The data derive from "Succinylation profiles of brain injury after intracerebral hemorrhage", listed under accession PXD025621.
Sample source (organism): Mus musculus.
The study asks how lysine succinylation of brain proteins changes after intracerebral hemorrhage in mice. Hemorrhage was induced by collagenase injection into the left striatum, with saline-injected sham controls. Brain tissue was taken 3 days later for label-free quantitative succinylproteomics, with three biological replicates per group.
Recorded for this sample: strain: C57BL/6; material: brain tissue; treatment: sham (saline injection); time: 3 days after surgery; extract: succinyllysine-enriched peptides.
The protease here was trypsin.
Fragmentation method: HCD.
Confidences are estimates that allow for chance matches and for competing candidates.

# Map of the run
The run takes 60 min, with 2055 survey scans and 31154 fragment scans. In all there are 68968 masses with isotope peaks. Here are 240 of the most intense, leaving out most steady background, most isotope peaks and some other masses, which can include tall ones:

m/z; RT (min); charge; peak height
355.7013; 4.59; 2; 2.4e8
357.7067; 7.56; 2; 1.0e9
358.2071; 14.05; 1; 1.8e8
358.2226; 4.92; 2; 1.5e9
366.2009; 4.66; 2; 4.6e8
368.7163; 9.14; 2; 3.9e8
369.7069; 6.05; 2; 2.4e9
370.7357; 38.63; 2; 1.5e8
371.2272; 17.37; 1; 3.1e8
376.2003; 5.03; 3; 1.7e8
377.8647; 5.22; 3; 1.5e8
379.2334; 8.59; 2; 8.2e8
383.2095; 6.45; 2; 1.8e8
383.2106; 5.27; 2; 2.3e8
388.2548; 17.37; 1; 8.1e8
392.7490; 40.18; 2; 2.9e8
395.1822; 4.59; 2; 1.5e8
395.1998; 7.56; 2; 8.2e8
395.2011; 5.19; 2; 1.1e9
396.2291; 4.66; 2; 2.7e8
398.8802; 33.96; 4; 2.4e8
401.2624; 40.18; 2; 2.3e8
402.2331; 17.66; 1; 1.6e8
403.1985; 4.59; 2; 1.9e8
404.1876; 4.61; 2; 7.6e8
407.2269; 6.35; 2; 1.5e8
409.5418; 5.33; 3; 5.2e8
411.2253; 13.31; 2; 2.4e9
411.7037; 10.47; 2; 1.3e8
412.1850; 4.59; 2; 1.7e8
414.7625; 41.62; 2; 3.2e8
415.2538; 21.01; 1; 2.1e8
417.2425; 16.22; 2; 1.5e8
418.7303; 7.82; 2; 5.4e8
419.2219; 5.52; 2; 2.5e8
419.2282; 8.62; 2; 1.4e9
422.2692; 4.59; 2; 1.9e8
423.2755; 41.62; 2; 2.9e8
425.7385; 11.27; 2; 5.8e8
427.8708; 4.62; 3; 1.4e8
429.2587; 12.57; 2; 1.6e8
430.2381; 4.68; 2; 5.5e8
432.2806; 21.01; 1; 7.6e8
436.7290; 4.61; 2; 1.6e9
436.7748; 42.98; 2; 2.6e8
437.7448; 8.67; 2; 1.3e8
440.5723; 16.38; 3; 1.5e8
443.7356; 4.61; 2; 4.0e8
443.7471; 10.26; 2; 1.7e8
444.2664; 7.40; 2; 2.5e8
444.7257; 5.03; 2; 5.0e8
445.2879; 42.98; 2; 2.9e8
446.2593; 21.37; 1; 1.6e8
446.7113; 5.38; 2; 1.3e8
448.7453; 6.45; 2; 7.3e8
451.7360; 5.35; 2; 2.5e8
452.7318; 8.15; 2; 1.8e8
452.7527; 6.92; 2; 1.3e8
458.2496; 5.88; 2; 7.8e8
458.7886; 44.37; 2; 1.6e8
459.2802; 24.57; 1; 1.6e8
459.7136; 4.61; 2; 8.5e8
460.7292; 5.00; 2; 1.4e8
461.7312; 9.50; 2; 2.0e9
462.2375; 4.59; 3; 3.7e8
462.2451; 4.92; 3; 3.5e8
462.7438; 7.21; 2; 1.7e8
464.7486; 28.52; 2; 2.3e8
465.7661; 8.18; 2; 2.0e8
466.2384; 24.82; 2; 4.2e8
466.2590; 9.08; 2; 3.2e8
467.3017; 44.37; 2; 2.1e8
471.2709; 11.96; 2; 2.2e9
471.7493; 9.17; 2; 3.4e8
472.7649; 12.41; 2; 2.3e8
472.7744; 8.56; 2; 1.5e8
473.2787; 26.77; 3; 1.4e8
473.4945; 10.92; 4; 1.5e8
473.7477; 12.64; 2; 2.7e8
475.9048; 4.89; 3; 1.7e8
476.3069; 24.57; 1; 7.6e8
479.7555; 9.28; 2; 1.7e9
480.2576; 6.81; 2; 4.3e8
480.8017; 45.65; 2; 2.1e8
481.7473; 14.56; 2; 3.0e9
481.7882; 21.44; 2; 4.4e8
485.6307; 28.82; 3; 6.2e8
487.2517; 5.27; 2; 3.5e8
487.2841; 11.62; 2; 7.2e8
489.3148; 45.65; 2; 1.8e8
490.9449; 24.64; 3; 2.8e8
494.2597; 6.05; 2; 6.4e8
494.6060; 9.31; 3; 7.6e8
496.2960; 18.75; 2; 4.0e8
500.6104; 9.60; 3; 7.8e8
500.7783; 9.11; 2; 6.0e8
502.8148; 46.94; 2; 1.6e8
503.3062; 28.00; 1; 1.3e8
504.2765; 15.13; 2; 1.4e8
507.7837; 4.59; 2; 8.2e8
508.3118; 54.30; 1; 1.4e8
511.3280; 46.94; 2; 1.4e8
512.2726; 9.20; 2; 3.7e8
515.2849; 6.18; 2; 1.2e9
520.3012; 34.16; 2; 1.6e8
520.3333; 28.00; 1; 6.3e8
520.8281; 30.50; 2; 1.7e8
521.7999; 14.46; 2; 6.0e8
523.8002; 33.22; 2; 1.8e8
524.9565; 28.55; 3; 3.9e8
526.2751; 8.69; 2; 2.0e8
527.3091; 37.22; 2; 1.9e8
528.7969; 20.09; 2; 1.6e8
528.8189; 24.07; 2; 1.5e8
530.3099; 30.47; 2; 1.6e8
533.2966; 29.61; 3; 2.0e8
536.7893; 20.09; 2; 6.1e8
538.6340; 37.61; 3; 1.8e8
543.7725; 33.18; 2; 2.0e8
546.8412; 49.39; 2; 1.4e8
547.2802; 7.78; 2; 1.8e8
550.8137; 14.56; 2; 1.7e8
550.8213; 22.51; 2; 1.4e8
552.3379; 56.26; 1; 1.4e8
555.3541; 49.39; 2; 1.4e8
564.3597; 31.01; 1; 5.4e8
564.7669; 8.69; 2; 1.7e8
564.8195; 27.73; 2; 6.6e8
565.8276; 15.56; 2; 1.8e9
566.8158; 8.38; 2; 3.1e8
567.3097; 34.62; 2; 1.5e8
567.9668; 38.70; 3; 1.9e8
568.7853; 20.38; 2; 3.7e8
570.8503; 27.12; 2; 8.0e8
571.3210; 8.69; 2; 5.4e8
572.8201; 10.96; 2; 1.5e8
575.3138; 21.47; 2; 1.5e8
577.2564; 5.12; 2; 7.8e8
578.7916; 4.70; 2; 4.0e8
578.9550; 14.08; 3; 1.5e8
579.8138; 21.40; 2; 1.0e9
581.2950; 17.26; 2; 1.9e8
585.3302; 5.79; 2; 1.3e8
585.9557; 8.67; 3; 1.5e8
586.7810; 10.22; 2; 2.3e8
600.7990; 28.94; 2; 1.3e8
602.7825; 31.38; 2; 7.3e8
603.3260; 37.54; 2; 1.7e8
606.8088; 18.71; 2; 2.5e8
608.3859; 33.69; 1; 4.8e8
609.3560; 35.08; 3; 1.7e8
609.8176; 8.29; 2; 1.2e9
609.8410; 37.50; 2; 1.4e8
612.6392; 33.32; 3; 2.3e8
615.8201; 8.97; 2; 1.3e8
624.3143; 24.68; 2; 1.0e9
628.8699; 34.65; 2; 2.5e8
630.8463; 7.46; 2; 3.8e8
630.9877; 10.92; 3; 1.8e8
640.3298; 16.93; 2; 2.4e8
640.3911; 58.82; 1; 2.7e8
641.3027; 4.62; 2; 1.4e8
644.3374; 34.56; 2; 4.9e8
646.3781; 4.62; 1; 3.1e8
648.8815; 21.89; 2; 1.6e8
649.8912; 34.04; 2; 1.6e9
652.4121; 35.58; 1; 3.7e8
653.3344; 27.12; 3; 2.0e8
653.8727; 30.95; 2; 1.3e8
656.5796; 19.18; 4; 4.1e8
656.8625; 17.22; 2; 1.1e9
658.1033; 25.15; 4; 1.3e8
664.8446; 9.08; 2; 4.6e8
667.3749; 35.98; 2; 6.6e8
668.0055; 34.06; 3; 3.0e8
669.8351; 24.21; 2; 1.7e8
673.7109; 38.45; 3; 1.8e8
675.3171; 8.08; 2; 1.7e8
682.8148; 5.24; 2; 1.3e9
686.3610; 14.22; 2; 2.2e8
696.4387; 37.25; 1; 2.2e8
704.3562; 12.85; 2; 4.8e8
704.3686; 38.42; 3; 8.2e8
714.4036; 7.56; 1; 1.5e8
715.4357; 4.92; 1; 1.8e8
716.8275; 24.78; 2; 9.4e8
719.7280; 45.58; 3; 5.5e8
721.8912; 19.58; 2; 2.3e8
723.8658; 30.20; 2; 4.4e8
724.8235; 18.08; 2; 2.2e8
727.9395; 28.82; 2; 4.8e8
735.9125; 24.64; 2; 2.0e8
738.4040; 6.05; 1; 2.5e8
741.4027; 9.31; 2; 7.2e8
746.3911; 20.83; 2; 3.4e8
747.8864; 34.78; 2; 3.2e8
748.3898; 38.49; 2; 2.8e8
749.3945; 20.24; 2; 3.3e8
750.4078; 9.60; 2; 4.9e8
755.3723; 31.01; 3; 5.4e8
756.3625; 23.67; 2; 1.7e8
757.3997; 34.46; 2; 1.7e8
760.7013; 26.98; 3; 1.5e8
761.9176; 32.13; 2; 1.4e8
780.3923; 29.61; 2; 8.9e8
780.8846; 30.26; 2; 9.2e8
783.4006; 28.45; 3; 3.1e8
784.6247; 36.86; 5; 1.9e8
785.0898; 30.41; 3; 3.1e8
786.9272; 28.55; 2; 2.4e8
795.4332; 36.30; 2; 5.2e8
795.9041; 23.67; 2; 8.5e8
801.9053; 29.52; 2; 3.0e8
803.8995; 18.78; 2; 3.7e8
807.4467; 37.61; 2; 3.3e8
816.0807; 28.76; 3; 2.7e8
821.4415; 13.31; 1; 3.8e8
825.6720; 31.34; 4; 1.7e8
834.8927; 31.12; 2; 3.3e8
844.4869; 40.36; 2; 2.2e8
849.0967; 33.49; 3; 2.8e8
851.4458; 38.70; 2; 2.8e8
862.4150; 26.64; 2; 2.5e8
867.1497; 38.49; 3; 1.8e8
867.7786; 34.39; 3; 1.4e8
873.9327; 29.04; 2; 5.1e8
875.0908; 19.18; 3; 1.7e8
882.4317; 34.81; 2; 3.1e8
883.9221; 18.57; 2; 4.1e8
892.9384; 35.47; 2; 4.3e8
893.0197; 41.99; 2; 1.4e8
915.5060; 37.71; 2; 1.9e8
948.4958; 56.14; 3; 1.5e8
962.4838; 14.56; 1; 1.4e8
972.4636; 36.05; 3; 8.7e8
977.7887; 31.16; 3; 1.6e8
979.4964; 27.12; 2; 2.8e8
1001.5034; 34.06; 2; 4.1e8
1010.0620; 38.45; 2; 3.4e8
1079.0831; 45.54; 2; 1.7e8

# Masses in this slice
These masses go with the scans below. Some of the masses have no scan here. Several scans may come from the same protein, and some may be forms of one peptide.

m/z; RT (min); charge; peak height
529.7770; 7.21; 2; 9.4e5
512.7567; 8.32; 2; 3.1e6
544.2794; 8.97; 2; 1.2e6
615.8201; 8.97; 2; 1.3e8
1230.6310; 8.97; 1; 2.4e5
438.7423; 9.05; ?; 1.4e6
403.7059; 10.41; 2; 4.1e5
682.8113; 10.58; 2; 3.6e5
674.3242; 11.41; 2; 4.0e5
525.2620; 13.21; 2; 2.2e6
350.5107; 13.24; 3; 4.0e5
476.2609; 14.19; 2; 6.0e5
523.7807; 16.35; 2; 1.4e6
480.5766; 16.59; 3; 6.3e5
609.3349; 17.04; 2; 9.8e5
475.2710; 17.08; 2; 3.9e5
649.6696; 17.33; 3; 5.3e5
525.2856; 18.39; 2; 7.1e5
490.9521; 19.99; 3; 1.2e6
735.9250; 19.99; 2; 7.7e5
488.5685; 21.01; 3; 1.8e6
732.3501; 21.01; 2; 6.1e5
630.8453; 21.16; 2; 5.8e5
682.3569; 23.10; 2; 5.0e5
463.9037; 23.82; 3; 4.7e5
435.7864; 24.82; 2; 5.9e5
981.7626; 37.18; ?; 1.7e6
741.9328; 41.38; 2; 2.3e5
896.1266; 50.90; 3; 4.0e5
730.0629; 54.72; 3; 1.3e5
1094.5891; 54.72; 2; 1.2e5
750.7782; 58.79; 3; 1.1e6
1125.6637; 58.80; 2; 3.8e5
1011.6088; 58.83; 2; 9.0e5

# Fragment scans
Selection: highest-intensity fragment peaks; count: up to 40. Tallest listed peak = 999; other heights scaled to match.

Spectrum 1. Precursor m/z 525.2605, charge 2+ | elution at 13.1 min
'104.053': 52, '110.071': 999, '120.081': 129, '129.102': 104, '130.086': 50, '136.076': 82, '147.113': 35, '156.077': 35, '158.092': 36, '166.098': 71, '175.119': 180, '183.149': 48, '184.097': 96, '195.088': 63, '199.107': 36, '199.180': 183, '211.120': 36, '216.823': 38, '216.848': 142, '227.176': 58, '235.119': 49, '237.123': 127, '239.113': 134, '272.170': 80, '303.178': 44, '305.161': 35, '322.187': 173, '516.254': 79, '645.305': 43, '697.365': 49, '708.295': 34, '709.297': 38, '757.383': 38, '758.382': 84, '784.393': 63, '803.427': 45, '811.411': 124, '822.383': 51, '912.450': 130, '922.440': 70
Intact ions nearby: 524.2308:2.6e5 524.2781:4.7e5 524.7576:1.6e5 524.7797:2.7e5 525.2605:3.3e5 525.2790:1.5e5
Ranking:
1. HTNFVEFR | 0.99
From: AP-2 complex subunit sigma (Ap2s1, P62743)
Assignments: y1 175.119; y2 322.187; y5 697.365; y6 811.411; y7 912.450; b2 239.113; y1-17 158.092; y2-17 305.161; a2 211.120; p-18^2 516.254; imm(H) 110.071; imm(F) 120.081

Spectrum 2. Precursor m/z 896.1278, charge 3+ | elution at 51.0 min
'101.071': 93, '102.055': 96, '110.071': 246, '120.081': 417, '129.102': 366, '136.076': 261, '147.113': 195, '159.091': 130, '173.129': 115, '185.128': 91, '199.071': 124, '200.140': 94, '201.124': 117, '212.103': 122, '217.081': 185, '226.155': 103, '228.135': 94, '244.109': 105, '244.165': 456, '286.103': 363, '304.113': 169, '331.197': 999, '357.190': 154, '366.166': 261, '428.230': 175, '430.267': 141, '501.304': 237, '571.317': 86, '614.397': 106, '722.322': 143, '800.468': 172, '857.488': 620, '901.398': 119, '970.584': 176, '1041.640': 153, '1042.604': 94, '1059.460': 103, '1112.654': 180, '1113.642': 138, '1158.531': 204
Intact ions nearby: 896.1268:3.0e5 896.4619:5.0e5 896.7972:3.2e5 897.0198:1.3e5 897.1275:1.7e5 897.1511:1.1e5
Ranking:
1. GSNMFNHLSAVSESIAALGWIAVSPK | 0.99
From: Adenylyl cyclase-associated protein 2 (Cap2, Q9CYT6)
Assignments: y1 147.113; y2 244.165; y3 331.197; y4 430.267; y5 501.304; y7 800.468; y8 857.488; y9 970.584; y11 1112.654; b8 901.398; b10 1059.460; b11 1158.531; y1-18 129.102; y2-18 226.155; b14-18^2 722.322; int(LS-28) 173.129; int(IA) 185.128; int(SE-18) 199.071; int(LS) 201.124; int(SE) 217.081; int(GW) 244.109; int(SES-18) 286.103; int(SES) 304.113; int(LGW) 357.190; int(ALGW) 428.230; imm(E) 102.055; imm(H) 110.071; imm(F) 120.081; imm(W) 159.091

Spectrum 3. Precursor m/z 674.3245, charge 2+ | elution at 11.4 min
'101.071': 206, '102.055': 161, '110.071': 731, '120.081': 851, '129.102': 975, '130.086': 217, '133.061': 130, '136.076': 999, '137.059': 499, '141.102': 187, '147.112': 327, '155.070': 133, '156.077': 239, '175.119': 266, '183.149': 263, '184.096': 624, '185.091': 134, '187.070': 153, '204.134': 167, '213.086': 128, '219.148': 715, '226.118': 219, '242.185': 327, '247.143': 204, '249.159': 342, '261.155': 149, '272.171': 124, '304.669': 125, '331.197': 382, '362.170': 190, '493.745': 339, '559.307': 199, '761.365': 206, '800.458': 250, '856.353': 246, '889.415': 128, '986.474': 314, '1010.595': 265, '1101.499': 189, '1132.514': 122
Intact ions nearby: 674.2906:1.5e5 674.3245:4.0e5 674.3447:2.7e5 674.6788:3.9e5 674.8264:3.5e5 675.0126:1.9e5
Ranking:
1. VFDPQSDK[Succinyl]PSK | 0.99
From: Actin-related protein 2/3 complex subunit 3 (Arpc3, Q9JM76)
Assignments: y1 147.112; y3 331.197; y4 559.307; y6 761.365; y7 889.415; y8 986.474; y8^2 493.745; y9 1101.499; b2 247.143; b3 362.170; y1-18 129.102; y1-17 130.086; a2 219.148; imm(Q) 101.071; imm(F) 120.081

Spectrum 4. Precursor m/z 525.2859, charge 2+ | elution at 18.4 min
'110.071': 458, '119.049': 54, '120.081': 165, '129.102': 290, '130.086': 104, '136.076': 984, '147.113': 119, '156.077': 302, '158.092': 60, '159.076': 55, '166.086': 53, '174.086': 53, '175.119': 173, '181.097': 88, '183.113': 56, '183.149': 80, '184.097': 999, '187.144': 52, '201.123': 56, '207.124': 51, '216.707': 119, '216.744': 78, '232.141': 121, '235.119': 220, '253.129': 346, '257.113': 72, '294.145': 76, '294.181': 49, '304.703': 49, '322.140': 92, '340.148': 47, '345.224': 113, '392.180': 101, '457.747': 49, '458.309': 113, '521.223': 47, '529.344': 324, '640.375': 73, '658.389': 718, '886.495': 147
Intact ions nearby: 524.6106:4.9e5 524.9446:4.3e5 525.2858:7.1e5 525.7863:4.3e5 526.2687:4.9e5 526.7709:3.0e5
Ranking:
1. YK[Succinyl]EALLGR | 0.99
From: Rho GDP-dissociation inhibitor 1 (Arhgdia, Q99PT1)
Assignments: y1 175.119; y2 232.141; y3 345.224; y4 458.309; y5 529.344; y6 658.389; y7 886.495; b2 392.180; b3 521.223; y1-17 158.092; y6-18 640.375; imm(Y) 136.076

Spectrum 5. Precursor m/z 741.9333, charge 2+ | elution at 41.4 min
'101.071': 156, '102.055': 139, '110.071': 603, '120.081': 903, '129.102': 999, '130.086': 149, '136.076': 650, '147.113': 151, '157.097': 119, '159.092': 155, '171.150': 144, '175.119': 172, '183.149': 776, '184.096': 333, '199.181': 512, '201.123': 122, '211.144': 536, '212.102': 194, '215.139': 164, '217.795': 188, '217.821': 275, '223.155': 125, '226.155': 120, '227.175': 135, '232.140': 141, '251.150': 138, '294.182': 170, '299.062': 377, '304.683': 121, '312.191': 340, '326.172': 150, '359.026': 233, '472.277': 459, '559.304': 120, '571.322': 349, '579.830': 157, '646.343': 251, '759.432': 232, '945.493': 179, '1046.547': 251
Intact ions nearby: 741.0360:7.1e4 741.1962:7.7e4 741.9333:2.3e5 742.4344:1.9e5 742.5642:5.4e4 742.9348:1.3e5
Ranking:
1. LLPLTWLSSPK[Succinyl]K | 0.90
From: NADH-ubiquinone oxidoreductase chain 4 (Mtnd4, P03911)
Assignments: y1 147.113; y3 472.277; y4 559.304; y5 646.343; y6 759.432; y7 945.493; y8 1046.547; b2 227.175; y1-18 129.102; y1-17 130.086; y9-18^2 571.322; a2 199.181; int(PLT-18) 294.182; int(PLT) 312.191; imm(W) 159.092

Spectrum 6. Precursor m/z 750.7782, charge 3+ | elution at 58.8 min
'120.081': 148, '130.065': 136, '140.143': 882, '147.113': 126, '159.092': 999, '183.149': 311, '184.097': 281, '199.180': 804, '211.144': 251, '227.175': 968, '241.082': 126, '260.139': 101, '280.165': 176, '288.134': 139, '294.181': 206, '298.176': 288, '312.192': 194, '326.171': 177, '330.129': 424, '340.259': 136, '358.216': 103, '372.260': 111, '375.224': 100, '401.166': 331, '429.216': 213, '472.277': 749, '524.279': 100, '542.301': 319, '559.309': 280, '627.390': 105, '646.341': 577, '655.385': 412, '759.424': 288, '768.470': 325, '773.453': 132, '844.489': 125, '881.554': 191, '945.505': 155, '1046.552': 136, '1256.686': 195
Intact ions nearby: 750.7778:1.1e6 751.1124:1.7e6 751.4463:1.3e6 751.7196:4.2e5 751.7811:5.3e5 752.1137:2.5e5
Against scan 5, the neutral mass is about 767.46 Da heavier. The peaks in common include scan 5's b2, y1, y3, y4, y5, y6, y7 and y8.
Ranking:
1. IILPSLMLLPLTWLSSPK[Succinyl]K | 0.98
From: NADH-ubiquinone oxidoreductase chain 4 (Mtnd4, P03911)
Assignments: y1 147.113; y2 375.224; y3 472.277; y4 559.309; y5 646.341; y6 759.424; y7 945.505; y8 1046.552; y10 1256.686; b2 227.175; b3 340.259; b7 768.470; b8 881.554; a2 199.180; int(LP-28) 183.149; int(LP) 211.144; int(TW-28) 260.139; int(LPS-18) 280.165; int(TW) 288.134; int(PLT-18) 294.181; int(LPS) 298.176; int(PLT) 312.192; int(PK[Succinyl]) 326.171; int(LML) 358.216; int(PSLM) 429.216; int(PSLML) 542.301; int(PSLMLL) 655.385; imm(W) 159.092

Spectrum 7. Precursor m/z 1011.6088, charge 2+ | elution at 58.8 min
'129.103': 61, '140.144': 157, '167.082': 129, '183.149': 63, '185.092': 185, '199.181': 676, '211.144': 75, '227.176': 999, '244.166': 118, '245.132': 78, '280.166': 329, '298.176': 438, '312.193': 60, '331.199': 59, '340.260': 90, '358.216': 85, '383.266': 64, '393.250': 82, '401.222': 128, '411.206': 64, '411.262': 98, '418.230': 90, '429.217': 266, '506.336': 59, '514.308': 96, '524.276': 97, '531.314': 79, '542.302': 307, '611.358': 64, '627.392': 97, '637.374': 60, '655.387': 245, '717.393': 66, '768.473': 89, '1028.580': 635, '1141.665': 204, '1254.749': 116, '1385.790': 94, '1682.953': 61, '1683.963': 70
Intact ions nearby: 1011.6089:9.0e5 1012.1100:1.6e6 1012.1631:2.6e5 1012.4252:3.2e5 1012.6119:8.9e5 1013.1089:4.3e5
Compared with scan 6, the neutral mass is about 228.11 Da lighter. Recurring here: scan 6's b2, b3 and b7. Shifted by that mass: scan 6's y3 to 244.166 (y2 here), y4 to 331.199 (y3 here), y5 to 418.230 (y4 here), y6 to 531.314 (y5 here), y7 to 717.393 (y6 here).
Ranking:
1. IILPSLMLLPLTWLSSPK | 0.99
From: NADH-ubiquinone oxidoreductase chain 4 (Mtnd4, P03911)
Assignments: y2 244.166; y3 331.199; y4 418.230; y5 531.314; y6 717.393; y9 1028.580; y10 1141.665; y11 1254.749; y12 1385.790; y15 1682.953; b2 227.176; b3 340.260; b7 768.473; y1-18 129.103; b5-18 506.336; a2 199.181; int(PS-18) 167.082; int(LP-28) 183.149; int(PS) 185.092; int(LP) 211.144; int(LM) 245.132; int(LPS-18) 280.166; int(LPS) 298.176; int(PLT) 312.193; int(LML) 358.216; int(LTW) 401.222; int(ILPS) 411.262; int(PSLM) 429.217; int(PSLML) 542.302; int(PLTWL) 611.358; int(PSLMLL) 655.387; y15 M+1 1683.963

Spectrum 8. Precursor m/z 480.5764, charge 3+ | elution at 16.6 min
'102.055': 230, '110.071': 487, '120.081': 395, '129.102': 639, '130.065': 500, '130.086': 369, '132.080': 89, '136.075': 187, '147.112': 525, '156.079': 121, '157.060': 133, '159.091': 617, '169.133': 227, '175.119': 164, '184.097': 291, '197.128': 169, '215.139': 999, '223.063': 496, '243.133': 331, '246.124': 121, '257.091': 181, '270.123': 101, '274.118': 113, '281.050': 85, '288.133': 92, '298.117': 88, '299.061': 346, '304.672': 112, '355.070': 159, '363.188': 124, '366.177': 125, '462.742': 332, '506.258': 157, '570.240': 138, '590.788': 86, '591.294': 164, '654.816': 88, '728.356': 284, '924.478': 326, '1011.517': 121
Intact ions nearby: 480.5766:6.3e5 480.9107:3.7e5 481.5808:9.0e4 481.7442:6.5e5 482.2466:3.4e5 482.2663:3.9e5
Ranking:
1. LEWSPVHK[Succinyl]SEK | 0.99
From: V-type proton ATPase subunit H (Atp6v1h, Q8BVE3)
Assignments: y1 147.112; y3 363.188; y4 591.294; y5 728.356; y7 924.478; y7^2 462.742; y8 1011.517; y8^2 506.258; b2 243.133; y1-18 129.102; y1-17 130.086; y9-17^2 590.788; y10-18^2 654.816; a2 215.139; int(PV-28) 169.133; int(PV) 197.128; int(WS-28) 246.124; int(WS) 274.118; int(HK[Succinyl]) 366.177; imm(E) 102.055; imm(H) 110.071; imm(W) 159.091

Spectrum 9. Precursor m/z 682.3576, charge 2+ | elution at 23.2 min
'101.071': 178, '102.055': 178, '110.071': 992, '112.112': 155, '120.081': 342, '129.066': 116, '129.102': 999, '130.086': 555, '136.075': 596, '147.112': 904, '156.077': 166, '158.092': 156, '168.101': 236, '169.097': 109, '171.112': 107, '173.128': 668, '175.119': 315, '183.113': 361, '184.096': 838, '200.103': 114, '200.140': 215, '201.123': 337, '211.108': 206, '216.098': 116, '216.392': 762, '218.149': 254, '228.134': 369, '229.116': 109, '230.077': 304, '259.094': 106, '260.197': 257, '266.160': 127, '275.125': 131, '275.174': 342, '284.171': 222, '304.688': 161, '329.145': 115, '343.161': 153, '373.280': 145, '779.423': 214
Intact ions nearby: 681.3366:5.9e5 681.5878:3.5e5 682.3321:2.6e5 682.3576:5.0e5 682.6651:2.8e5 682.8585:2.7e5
Ranking:
1. LNEK[Succinyl]NYELLK | 0.99
From: V-type proton ATPase subunit H (Atp6v1h, Q8BVE3)
Assignments: y1 147.112; y2 260.197; y3 373.280; y6 779.423; b2 228.134; y1-18 129.102; y1-17 130.086; b2-17 211.108; a2 200.140; imm(E) 102.055; imm(Y) 136.075

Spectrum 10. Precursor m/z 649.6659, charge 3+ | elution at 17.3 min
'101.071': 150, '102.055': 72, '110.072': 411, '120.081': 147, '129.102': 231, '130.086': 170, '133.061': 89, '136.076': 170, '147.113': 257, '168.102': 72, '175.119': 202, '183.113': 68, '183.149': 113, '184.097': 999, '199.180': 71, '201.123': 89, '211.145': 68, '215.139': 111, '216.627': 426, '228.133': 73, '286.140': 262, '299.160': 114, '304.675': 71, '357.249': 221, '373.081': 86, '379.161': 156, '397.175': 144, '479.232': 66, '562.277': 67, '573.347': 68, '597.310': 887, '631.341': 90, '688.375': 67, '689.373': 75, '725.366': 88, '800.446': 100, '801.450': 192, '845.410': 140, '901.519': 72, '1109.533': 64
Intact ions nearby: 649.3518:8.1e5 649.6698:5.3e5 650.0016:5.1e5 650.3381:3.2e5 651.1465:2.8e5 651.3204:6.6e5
Ranking:
1. GK[Succinyl]LTNHMINLQPSHTR | 0.90
From: NADH-ubiquinone oxidoreductase chain 4 (Mtnd4, P03911)
Assignments: y1 175.119; y5 597.310; y5^2 299.160; y6 725.366; b2 286.140; b9 1109.533; imm(Q) 101.071; imm(H) 110.072

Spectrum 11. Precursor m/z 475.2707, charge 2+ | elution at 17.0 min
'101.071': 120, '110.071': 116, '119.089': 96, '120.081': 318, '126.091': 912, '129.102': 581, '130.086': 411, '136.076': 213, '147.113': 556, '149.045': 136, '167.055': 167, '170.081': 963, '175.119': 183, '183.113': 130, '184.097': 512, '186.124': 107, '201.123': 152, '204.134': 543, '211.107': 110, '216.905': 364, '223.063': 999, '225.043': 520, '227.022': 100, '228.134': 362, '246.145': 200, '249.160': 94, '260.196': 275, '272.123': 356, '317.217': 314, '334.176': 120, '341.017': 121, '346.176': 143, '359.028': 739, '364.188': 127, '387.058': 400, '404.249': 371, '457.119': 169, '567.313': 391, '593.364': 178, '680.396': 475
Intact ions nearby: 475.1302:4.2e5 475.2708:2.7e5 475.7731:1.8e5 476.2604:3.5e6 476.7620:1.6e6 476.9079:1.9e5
Ranking:
1. K[Succinyl]QSFVLK | 0.90
From: Rho GDP-dissociation inhibitor 1 (Arhgdia, Q99PT1)
Assignments: y1 147.113; y2 260.196; y5 593.364; y1-18 129.102; y1-17 130.086; a1 201.123; imm(Q) 101.071; imm(F) 120.081

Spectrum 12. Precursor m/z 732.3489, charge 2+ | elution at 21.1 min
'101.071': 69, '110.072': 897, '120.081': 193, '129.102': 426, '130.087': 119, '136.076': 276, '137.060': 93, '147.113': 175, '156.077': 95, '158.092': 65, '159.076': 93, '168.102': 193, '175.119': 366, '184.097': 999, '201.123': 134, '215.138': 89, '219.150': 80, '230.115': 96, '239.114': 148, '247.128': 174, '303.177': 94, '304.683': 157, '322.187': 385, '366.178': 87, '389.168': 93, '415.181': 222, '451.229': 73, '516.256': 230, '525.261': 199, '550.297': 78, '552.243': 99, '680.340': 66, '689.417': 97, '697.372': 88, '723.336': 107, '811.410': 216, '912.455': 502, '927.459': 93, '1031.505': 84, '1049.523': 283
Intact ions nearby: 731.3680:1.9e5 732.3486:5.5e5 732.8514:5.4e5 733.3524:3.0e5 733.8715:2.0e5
Against scan 1, the neutral mass is about 414.18 Da heavier. Recurring here: that scan's y1, y2, y5, y6 and y7.
Ranking:
1. DAK[Succinyl]HTNFVEFR | 0.99
From: AP-2 complex subunit sigma (Ap2s1, P62743)
Assignments: y1 175.119; y2 322.187; y3 451.229; y4 550.297; y5 697.372; y6 811.410; y7 912.455; y8 1049.523; y8^2 525.261; b3 415.181; b4 552.243; y1-17 158.092; y5-17 680.340; y8-18 1031.505; y8-18^2 516.256; a2 159.076; p-18^2 723.336; int(HT) 239.114; int(K[Succinyl]H) 366.178; imm(H) 110.072; imm(F) 120.081

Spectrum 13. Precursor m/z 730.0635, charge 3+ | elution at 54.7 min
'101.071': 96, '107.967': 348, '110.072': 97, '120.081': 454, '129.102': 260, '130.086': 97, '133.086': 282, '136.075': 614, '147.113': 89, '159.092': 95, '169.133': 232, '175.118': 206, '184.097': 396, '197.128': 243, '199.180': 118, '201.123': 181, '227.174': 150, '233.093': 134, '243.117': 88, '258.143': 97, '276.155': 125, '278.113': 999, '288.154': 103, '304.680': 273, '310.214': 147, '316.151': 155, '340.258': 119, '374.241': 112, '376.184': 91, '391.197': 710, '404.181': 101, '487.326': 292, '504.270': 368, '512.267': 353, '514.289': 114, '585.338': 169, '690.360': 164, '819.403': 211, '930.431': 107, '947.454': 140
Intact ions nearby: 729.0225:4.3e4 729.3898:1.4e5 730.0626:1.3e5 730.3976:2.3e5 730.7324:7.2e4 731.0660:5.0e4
Ranking:
1. YNIIPVLSDILQESVK[Succinyl]EK | 0.90
From: V-type proton ATPase subunit H (Atp6v1h, Q8BVE3)
Assignments: y1 147.113; y2 276.155; y3 504.270; y5 690.360; y6 819.403; y7 947.454; b2 278.113; b3 391.197; y1-18 129.102; y1-17 130.086; y2-18 258.143; y7-17 930.431; int(PV-28) 169.133; int(PV) 197.128; int(II-28) 199.180; int(LS) 201.123; int(II) 227.174; int(IPV) 310.214; int(LSD) 316.151; int(PVLSD) 512.267; imm(Q) 101.071; imm(Y) 136.075

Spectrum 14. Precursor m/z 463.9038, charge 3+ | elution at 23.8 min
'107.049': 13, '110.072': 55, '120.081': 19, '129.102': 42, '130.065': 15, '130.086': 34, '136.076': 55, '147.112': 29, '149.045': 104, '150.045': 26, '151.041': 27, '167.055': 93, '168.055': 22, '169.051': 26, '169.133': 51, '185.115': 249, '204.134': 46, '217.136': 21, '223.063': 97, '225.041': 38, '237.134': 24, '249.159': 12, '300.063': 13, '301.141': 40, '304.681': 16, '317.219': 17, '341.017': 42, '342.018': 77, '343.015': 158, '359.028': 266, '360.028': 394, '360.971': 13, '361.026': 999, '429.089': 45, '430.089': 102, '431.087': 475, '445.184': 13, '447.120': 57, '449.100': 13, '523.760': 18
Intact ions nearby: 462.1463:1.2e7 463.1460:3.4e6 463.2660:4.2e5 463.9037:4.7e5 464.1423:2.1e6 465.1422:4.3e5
Ranking:
1. LMVHNWEYLGK | 0.65
From: V-type proton ATPase subunit H (Atp6v1h, Q8BVE3), if the peptide is right
Assignments: y1 147.112; y2 204.134; y3 317.219; y8^2 523.760; y1-18 129.102; y1-17 130.086; a2 217.136; imm(H) 110.072; imm(Y) 136.076

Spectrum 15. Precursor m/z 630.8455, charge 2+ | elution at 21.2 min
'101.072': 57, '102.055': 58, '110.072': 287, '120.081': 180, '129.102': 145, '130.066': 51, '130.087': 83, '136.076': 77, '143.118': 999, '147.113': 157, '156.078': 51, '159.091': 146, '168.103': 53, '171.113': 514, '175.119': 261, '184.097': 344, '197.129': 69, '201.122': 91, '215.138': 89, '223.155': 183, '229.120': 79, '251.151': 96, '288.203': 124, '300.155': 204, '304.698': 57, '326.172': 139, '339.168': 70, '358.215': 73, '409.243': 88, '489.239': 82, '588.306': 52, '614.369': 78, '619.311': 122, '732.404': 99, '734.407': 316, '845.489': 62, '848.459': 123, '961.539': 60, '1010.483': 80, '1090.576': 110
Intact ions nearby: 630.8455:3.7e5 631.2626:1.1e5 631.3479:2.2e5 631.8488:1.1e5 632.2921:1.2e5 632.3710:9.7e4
Ranking:
1. AVELNPK[Succinyl]YVK | 0.99
From: Mitochondrial import receptor subunit TOM70 (Tomm70, Q9CZW5)
Assignments: y1 147.113; y3 409.243; y5 734.407; y7 961.539; y8 1090.576; b2 171.113; b3 300.155; y1-18 129.102; y1-17 130.087; a2 143.118; int(VE-28) 201.122; int(VE) 229.120; int(PK[Succinyl]) 326.172; int(PK[Succinyl]YV) 588.306; imm(E) 102.055; imm(Y) 136.076

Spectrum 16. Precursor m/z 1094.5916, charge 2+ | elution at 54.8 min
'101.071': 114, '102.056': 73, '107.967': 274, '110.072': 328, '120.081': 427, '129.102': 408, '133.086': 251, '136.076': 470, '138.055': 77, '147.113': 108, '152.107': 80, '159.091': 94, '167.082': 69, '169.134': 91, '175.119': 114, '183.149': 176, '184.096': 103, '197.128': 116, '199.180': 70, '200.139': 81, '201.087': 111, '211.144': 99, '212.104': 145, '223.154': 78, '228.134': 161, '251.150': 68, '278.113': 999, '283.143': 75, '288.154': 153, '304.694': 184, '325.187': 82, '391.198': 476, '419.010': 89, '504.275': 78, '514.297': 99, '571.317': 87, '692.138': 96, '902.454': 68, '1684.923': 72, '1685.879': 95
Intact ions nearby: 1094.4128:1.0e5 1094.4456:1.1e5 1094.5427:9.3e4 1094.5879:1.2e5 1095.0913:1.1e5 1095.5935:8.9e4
Ranking:
1. YNIIPVLSDILQESVK[Succinyl]EK | 0.45
2. YNIIPVLSDILQESVKEK[Succinyl] | 0.45
Localization is not certain.
From: V-type proton ATPase subunit H (Atp6v1h, Q8BVE3)
Assignments (first sequence): y1 147.113; b2 278.113; b3 391.198; b15 1684.923; y1-18 129.102; imm(Q) 101.071; imm(E) 102.056; imm(Y) 136.076

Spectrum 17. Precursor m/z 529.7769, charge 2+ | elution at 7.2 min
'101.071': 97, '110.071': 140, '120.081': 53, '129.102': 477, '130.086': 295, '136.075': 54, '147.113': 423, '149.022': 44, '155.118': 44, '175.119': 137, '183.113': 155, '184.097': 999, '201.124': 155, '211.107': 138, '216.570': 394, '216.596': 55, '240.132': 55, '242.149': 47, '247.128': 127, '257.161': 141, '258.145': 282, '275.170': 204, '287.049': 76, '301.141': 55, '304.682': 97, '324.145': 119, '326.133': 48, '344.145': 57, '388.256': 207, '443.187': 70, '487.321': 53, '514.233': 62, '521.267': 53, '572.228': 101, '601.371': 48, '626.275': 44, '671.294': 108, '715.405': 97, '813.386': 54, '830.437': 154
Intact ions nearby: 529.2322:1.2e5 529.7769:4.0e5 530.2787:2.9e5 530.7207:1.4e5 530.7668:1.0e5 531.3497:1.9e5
Ranking:
1. K[Succinyl]DNNVLQK | 0.99
From: NADH-ubiquinone oxidoreductase chain 4 (Mtnd4, P03911)
Assignments: y1 147.113; y2 275.170; y3 388.256; y4 487.321; y5 601.371; y6 715.405; y7 830.437; b2 344.145; b4 572.228; b5 671.294; y1-18 129.102; y1-17 130.086; y2-18 257.161; y2-17 258.145; b2-18 326.133; a1 201.124; p-17^2 521.267; int(DNNV) 443.187; imm(Q) 101.071

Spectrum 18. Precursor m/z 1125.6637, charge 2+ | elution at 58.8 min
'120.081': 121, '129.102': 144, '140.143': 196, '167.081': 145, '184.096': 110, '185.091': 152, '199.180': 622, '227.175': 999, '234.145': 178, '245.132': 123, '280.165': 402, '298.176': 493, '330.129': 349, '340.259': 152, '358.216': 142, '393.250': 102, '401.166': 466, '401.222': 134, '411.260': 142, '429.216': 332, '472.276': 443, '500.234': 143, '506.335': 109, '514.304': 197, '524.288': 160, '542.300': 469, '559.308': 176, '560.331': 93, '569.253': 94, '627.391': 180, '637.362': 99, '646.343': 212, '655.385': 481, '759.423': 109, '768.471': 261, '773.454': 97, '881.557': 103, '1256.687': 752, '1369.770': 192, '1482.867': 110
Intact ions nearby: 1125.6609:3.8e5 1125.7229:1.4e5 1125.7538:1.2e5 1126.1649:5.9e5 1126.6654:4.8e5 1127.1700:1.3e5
The same neutral mass as scan 6, in a different charge state and at about the same time. Recurring here: scan 6's b3, b7, b8, y3, y4, y5, y6 and y10.
Ranking:
1. IILPSLMLLPLTWLSSPK[Succinyl]K | 0.95
From: NADH-ubiquinone oxidoreductase chain 4 (Mtnd4, P03911)
Assignments: y3 472.276; y4 559.308; y5 646.343; y6 759.423; y10 1256.687; y11 1369.770; y12 1482.867; b2 227.175; b3 340.259; b7 768.471; b8 881.557; y1-18 129.102; b5-18 506.335; a2 199.180; int(PS-18) 167.081; int(PS) 185.091; int(LM) 245.132; int(LPS-18) 280.165; int(LPS) 298.176; int(LML) 358.216; int(LTW) 401.222; int(ILPS) 411.260; int(PSLM) 429.216; int(SSPK[Succinyl]) 500.234; int(LTWL) 514.304; int(PSLML) 542.300; int(PSLMLL) 655.385

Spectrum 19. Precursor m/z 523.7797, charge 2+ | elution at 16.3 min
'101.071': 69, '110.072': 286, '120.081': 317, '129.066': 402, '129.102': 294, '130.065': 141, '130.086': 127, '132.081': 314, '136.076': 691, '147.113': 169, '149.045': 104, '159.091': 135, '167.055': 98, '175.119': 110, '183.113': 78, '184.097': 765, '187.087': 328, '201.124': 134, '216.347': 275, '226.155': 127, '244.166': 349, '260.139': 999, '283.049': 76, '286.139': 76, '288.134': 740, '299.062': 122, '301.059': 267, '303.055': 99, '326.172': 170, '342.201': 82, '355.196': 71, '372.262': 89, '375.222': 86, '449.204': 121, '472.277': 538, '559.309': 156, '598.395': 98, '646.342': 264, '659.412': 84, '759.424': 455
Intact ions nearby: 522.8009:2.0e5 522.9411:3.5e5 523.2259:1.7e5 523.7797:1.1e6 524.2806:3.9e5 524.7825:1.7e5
Against scan 5, the neutral mass is about 436.31 Da lighter. Recurring here: that scan's y1, y3, y4, y5 and y6.
Ranking:
1. TWLSSPK[Succinyl]K | 0.90
From: NADH-ubiquinone oxidoreductase chain 4 (Mtnd4, P03911)
Assignments: y1 147.113; y2 375.222; y3 472.277; y4 559.309; y5 646.342; y6 759.424; b2 288.134; y1-18 129.102; y1-17 130.086; a2 260.139; imm(W) 159.091

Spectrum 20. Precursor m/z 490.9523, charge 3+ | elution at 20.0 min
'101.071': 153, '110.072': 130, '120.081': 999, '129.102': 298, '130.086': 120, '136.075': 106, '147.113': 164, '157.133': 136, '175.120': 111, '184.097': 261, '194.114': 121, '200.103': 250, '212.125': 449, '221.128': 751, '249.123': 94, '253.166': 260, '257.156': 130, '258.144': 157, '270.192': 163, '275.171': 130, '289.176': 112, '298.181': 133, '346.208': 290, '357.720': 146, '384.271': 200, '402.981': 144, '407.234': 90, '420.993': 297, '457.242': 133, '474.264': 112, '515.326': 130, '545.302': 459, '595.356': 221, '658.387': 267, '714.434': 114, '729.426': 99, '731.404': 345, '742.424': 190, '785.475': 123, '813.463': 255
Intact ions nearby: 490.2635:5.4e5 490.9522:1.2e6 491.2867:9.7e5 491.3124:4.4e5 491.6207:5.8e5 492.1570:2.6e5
Ranking:
1. LRPK[Succinyl]FALAQAQK | 0.99
From: Mitochondrial import receptor subunit TOM70 (Tomm70, Q9CZW5)
Assignments: y1 147.113; y2 275.171; y3 346.208; y4 474.264; y5 545.302; y6 658.387; y7 729.426; b2 270.192; b4 595.356; b4^2 298.181; b5 742.424; b6 813.463; b6^2 407.234; y1-18 129.102; y1-17 130.086; y2-17 258.144; y4-17 457.242; b2-17 253.166; b3-18^2 175.120; b4-18^2 289.176; a5 714.434; int(AQ) 200.103; imm(Q) 101.071; imm(F) 120.081

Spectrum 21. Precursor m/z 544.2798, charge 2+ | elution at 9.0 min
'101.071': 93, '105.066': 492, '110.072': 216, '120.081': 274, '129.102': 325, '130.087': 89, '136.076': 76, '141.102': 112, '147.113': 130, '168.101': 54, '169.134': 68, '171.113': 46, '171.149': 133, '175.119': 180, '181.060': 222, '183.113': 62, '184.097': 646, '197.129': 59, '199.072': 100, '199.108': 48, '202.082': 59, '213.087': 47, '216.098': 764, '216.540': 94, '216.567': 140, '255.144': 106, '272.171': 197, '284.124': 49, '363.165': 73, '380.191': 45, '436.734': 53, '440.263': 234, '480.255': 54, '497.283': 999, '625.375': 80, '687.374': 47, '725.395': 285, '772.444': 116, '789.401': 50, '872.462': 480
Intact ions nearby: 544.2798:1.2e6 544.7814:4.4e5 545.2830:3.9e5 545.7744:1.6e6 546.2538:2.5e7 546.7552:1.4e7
Ranking:
1. SQFK[Succinyl]GPAPR | 0.99
From: Actin-related protein 2/3 complex subunit 3 (Arpc3, Q9JM76)
Assignments: y1 175.119; y2 272.171; y4 440.263; y5 497.283; y6 725.395; y7 872.462; y7^2 436.734; b2 216.098; b3 363.165; y2-17 255.144; y5-17 480.255; b2-17 199.072; imm(Q) 101.071; imm(F) 120.081

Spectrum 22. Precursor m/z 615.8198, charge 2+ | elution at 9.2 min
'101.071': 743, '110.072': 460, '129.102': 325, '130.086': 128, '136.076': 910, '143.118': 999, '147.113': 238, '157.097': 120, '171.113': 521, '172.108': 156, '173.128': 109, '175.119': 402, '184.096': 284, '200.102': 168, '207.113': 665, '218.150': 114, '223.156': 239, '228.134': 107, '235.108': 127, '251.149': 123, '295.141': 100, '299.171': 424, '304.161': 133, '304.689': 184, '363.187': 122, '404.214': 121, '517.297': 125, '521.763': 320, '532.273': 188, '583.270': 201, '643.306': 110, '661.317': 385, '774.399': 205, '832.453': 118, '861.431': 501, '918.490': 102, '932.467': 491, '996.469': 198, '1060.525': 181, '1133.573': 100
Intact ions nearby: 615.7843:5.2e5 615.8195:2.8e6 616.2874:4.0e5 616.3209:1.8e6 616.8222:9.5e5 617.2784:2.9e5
Ranking:
1. AVQASIEK[Succinyl]ER | 0.99
From: Probable thioesterase PNKD (Pnkd, Q69ZP3)
Assignments: y1 175.119; y2 304.161; y3 532.273; y4 661.317; y5 774.399; y6 861.431; y7 932.467; y8 1060.525; b2 171.113; b3 299.171; y4-18 643.306; y8-18^2 521.763; a2 143.118; int(QA-28) 172.108; int(QA) 200.102; int(VQ) 228.134; imm(Q) 101.071

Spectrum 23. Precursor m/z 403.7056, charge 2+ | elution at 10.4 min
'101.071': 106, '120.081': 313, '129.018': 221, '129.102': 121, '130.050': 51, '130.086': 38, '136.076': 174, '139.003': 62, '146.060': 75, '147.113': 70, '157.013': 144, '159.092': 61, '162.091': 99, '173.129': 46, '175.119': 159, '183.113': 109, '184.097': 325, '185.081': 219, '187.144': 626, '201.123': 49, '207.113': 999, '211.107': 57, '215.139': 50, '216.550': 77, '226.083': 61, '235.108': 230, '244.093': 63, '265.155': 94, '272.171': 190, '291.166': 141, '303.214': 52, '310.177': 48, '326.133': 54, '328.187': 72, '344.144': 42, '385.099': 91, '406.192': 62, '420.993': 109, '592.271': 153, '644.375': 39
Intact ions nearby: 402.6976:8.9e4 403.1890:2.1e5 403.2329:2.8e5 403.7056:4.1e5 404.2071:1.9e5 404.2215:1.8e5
Ranking:
1. TIWDGSK | 0.98
From: Adenylyl cyclase-associated protein 2 (Cap2, Q9CYT6)
Assignments: y1 147.113; y3 291.166; y4 406.192; y5 592.271; b2 215.139; y1-18 129.102; y1-17 130.086; a2 187.144; imm(W) 159.092

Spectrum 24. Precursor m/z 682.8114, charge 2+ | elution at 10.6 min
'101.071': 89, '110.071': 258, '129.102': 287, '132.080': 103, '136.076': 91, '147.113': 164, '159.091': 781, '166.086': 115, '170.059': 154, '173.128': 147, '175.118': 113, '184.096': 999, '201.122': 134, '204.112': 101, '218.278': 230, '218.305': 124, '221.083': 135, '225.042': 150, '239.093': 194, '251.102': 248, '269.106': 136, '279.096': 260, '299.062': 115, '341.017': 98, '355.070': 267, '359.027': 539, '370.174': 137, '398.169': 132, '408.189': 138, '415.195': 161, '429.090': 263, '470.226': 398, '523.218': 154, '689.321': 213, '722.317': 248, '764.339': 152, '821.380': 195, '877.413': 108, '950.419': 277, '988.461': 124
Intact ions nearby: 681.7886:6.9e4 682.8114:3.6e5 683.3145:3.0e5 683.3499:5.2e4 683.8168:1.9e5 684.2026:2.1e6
Ranking:
1. WK[Succinyl]EVAQDC[Carbamidomethyl]TK | 0.99
From: Mitochondrial import receptor subunit TOM70 (Tomm70, Q9CZW5)
Assignments: y1 147.113; y3 408.189; y4 523.218; y6 722.317; y7 821.380; y8 950.419; b2 415.195; y1-18 129.102; b2-17 398.169; imm(Q) 101.071; imm(W) 159.091

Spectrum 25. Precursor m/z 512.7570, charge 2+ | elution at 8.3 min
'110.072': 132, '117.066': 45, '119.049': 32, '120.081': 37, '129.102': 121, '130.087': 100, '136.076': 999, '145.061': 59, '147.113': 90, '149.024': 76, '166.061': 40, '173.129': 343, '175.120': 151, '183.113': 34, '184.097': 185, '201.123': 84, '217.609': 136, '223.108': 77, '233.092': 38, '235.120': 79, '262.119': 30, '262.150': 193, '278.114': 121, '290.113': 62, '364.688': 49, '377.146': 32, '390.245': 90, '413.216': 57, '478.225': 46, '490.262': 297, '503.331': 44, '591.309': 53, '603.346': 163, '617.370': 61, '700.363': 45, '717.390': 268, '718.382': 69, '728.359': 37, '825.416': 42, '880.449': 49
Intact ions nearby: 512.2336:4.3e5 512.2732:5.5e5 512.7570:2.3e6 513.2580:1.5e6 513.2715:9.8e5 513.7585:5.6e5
Ranking:
1. GSYNIK[Succinyl]SR | 0.99
From: Rho GDP-dissociation inhibitor 1 (Arhgdia, Q99PT1)
Assignments: y1 175.120; y2 262.150; y3 490.262; y4 603.346; y5 717.390; y6 880.449; b2 145.061; y5-17 700.363; b3-18 290.113; a2 117.066; int(YN) 278.114; imm(Y) 136.076

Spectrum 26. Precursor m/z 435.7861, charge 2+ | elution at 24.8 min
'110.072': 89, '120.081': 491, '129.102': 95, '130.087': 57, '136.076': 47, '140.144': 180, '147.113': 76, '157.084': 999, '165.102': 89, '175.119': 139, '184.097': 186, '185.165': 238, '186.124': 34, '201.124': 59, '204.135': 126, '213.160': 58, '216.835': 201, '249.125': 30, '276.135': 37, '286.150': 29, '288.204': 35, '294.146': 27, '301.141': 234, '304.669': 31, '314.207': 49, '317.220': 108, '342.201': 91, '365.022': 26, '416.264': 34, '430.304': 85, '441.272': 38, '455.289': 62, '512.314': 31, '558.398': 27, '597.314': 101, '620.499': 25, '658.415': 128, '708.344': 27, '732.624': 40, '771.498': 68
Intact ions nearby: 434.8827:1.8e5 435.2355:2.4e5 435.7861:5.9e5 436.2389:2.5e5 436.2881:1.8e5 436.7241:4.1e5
Ranking:
1. VLK[Succinyl]LLGK | 0.98
From: Mitochondrial import receptor subunit TOM70 (Tomm70, Q9CZW5) (or a close relative)
Assignments: y1 147.113; y2 204.135; y3 317.220; y4 430.304; y5 658.415; y6 771.498; b2 213.160; b3 441.272; y1-18 129.102; y1-17 130.087; y2-18 186.124; a2 185.165; int(LK[Succinyl]L) 455.289

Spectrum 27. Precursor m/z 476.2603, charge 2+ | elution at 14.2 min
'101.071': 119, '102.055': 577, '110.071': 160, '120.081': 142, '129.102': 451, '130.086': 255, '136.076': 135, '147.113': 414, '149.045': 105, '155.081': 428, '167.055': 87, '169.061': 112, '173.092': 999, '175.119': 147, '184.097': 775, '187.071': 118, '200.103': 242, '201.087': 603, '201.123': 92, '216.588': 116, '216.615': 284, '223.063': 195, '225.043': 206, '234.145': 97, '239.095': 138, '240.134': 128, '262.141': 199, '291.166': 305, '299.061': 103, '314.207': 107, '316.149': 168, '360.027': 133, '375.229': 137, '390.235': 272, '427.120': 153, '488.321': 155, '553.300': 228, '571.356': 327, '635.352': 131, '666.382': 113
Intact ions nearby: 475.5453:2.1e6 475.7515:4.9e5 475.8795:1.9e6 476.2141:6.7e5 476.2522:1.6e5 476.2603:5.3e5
Ranking:
1. EGVLYVGSK | 0.99
From: Alpha-synuclein (Snca, O55042) (or a close relative)
Assignments: y1 147.113; y2 234.145; y3 291.166; y4 390.235; y5 553.300; y6 666.382; b2 187.071; y1-18 129.102; y1-17 130.086; b2-18 169.061; a1 102.055; imm(Y) 136.076

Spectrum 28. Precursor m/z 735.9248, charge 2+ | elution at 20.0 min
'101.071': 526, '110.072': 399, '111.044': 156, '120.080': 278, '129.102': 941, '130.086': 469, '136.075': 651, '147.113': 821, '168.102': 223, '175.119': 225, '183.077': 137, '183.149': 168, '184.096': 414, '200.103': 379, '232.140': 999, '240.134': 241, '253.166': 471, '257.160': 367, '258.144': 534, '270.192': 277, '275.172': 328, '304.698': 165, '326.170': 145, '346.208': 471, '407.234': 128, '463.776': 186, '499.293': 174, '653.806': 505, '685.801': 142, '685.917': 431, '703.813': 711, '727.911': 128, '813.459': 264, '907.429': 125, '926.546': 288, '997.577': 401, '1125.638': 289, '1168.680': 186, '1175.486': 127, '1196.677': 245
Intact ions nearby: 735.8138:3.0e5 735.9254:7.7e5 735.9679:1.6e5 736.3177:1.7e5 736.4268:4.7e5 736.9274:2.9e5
Same neutral mass as scan 20, in a different charge state and at about the same time. Recurring here: scan 20's b2, b6, b6^2, y1, y2 and y3.
Ranking:
1. LRPK[Succinyl]FALAQAQK | 0.99
From: Mitochondrial import receptor subunit TOM70 (Tomm70, Q9CZW5)
Assignments: y1 147.113; y2 275.172; y3 346.208; b2 270.192; b6 813.459; b6^2 407.234; b7 926.546; b7^2 463.776; b8 997.577; b8^2 499.293; b9 1125.638; b10 1196.677; y1-18 129.102; y1-17 130.086; y2-18 257.160; y2-17 258.144; b2-17 253.166; a10 1168.680; imm(Q) 101.071; imm(F) 120.080

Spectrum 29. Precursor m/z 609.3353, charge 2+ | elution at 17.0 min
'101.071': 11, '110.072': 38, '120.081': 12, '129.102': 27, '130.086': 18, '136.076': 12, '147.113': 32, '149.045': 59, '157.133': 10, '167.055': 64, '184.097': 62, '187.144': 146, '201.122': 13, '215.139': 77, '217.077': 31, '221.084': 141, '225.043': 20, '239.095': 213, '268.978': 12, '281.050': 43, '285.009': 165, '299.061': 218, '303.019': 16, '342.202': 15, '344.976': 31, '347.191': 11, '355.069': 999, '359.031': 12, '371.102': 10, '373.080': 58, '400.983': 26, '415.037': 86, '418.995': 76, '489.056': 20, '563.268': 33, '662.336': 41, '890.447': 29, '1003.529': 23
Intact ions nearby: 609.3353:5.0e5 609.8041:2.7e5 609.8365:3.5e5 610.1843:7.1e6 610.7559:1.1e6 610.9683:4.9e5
Ranking:
1. TLIK[Succinyl]VSEAEK | 0.90
From: Endophilin-B2 (Sh3glb2, Q8R3V5)
Assignments: y1 147.113; y3 347.191; y5 563.268; y6 662.336; y7 890.447; y8 1003.529; b2 215.139; y1-18 129.102; y1-17 130.086; a2 187.144

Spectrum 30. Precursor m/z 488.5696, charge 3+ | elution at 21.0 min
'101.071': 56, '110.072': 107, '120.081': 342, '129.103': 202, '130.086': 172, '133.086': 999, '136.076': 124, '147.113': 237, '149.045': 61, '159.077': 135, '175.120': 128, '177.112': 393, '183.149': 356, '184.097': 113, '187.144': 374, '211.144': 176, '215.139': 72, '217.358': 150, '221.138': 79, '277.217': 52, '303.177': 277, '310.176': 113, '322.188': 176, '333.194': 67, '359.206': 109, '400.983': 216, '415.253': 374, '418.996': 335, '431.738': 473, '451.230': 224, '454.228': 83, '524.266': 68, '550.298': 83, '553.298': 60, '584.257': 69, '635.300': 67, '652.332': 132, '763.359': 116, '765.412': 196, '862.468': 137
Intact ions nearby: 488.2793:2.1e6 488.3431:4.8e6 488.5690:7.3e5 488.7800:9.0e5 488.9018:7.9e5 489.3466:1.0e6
The same neutral mass as scan 12, at another charge and at about the same time. Recurring here: scan 12's y1, y2, y3 and y4.
Ranking:
1. DAK[Succinyl]HTNFVEFR | 0.90
From: AP-2 complex subunit sigma (Ap2s1, P62743)
Assignments: y1 175.120; y2 322.188; y3 451.230; y4 550.298; a2 159.077; imm(H) 110.072; imm(F) 120.081

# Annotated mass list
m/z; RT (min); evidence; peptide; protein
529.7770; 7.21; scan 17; K[Succinyl]DNNVLQK; Mtnd4
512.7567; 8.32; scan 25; GSYNIK[Succinyl]SR; Arhgdia
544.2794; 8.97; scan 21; SQFK[Succinyl]GPAPR; Arpc3
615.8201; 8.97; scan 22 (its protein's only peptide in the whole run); AVQASIEK[Succinyl]ER; Pnkd (rests on one peptide)
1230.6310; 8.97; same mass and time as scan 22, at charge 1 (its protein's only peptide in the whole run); AVQASIEK[Succinyl]ER; Pnkd (rests on one peptide)
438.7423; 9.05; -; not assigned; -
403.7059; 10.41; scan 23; TIWDGSK; Cap2
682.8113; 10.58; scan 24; WK[Succinyl]EVAQDC[Carbamidomethyl]TK; Tomm70
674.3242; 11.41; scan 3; VFDPQSDK[Succinyl]PSK; Arpc3
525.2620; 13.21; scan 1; HTNFVEFR; Ap2s1
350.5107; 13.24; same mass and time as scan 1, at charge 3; HTNFVEFR; Ap2s1
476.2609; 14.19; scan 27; EGVLYVGSK; Snca (or a close relative)
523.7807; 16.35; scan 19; TWLSSPK[Succinyl]K; Mtnd4
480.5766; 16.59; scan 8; LEWSPVHK[Succinyl]SEK; Atp6v1h
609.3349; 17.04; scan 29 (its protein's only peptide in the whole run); TLIK[Succinyl]VSEAEK; Sh3glb2 (rests on one peptide)
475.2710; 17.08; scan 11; K[Succinyl]QSFVLK; Arhgdia
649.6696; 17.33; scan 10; GK[Succinyl]LTNHMINLQPSHTR; Mtnd4
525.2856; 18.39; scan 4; YK[Succinyl]EALLGR; Arhgdia
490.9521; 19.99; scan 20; LRPK[Succinyl]FALAQAQK; Tomm70
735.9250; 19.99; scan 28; LRPK[Succinyl]FALAQAQK; Tomm70
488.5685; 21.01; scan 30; DAK[Succinyl]HTNFVEFR; Ap2s1
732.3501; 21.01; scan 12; DAK[Succinyl]HTNFVEFR; Ap2s1
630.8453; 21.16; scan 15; AVELNPK[Succinyl]YVK; Tomm70
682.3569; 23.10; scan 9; LNEK[Succinyl]NYELLK; Atp6v1h
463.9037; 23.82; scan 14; LMVHNWEYLGK (uncertain); Atp6v1h, if the peptide is right
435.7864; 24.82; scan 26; VLK[Succinyl]LLGK; Tomm70 (or a close relative)
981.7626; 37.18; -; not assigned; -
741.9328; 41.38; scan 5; LLPLTWLSSPK[Succinyl]K; Mtnd4
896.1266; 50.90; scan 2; GSNMFNHLSAVSESIAALGWIAVSPK; Cap2
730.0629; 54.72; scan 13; YNIIPVLSDILQESVK[Succinyl]EK; Atp6v1h
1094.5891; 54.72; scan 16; YNIIPVLSDILQESVK[Succinyl]EK (site uncertain); Atp6v1h
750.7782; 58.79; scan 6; IILPSLMLLPLTWLSSPK[Succinyl]K; Mtnd4
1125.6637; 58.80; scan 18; IILPSLMLLPLTWLSSPK[Succinyl]K; Mtnd4
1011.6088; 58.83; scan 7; IILPSLMLLPLTWLSSPK; Mtnd4

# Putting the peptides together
- Scans 1, 12 and 30: 2 peptides of AP-2 complex subunit sigma (Ap2s1, P62743). These scans cover residues 43-53 of its 142 residues.
- Scans 2 and 23: 2 peptides of Adenylyl cyclase-associated protein 2 (Cap2, Q9CYT6). These scans cover residues 126-151 and 460-466 of its 476 residues.
- Scans 3 and 21: 2 peptides of Actin-related protein 2/3 complex subunit 3 (Arpc3, Q9JM76). These scans cover residues 26-34 and 148-158 of its 178 residues.
- Scans 4, 11 and 25: 3 peptides of Rho GDP-dissociation inhibitor 1 (Arhgdia, Q99PT1). These scans cover residues 51-58, 99-105 and 173-180 of its 204 residues.
- Scans 5, 6, 7, 10, 17, 18 and 19: 6 peptides of NADH-ubiquinone oxidoreductase chain 4 (Mtnd4, P03911). These scans cover residues 4-22, 86-93 and 417-432 of its 459 residues.
- Scans 8, 9, 13 and 16: 3 peptides of V-type proton ATPase subunit H (Atp6v1h, Q8BVE3). These scans cover residues 263-280, 364-374 and 383-392 of its 483 residues. Scan 14 may belong here too.
- Scans 15, 20, 24, 26 and 28: 4 peptides of Mitochondrial import receptor subunit TOM70 (Tomm70, Q9CZW5). These scans cover residues 172-191, 234-240 and 433-444 of its 611 residues. 1 of the peptides could also come from a close relative.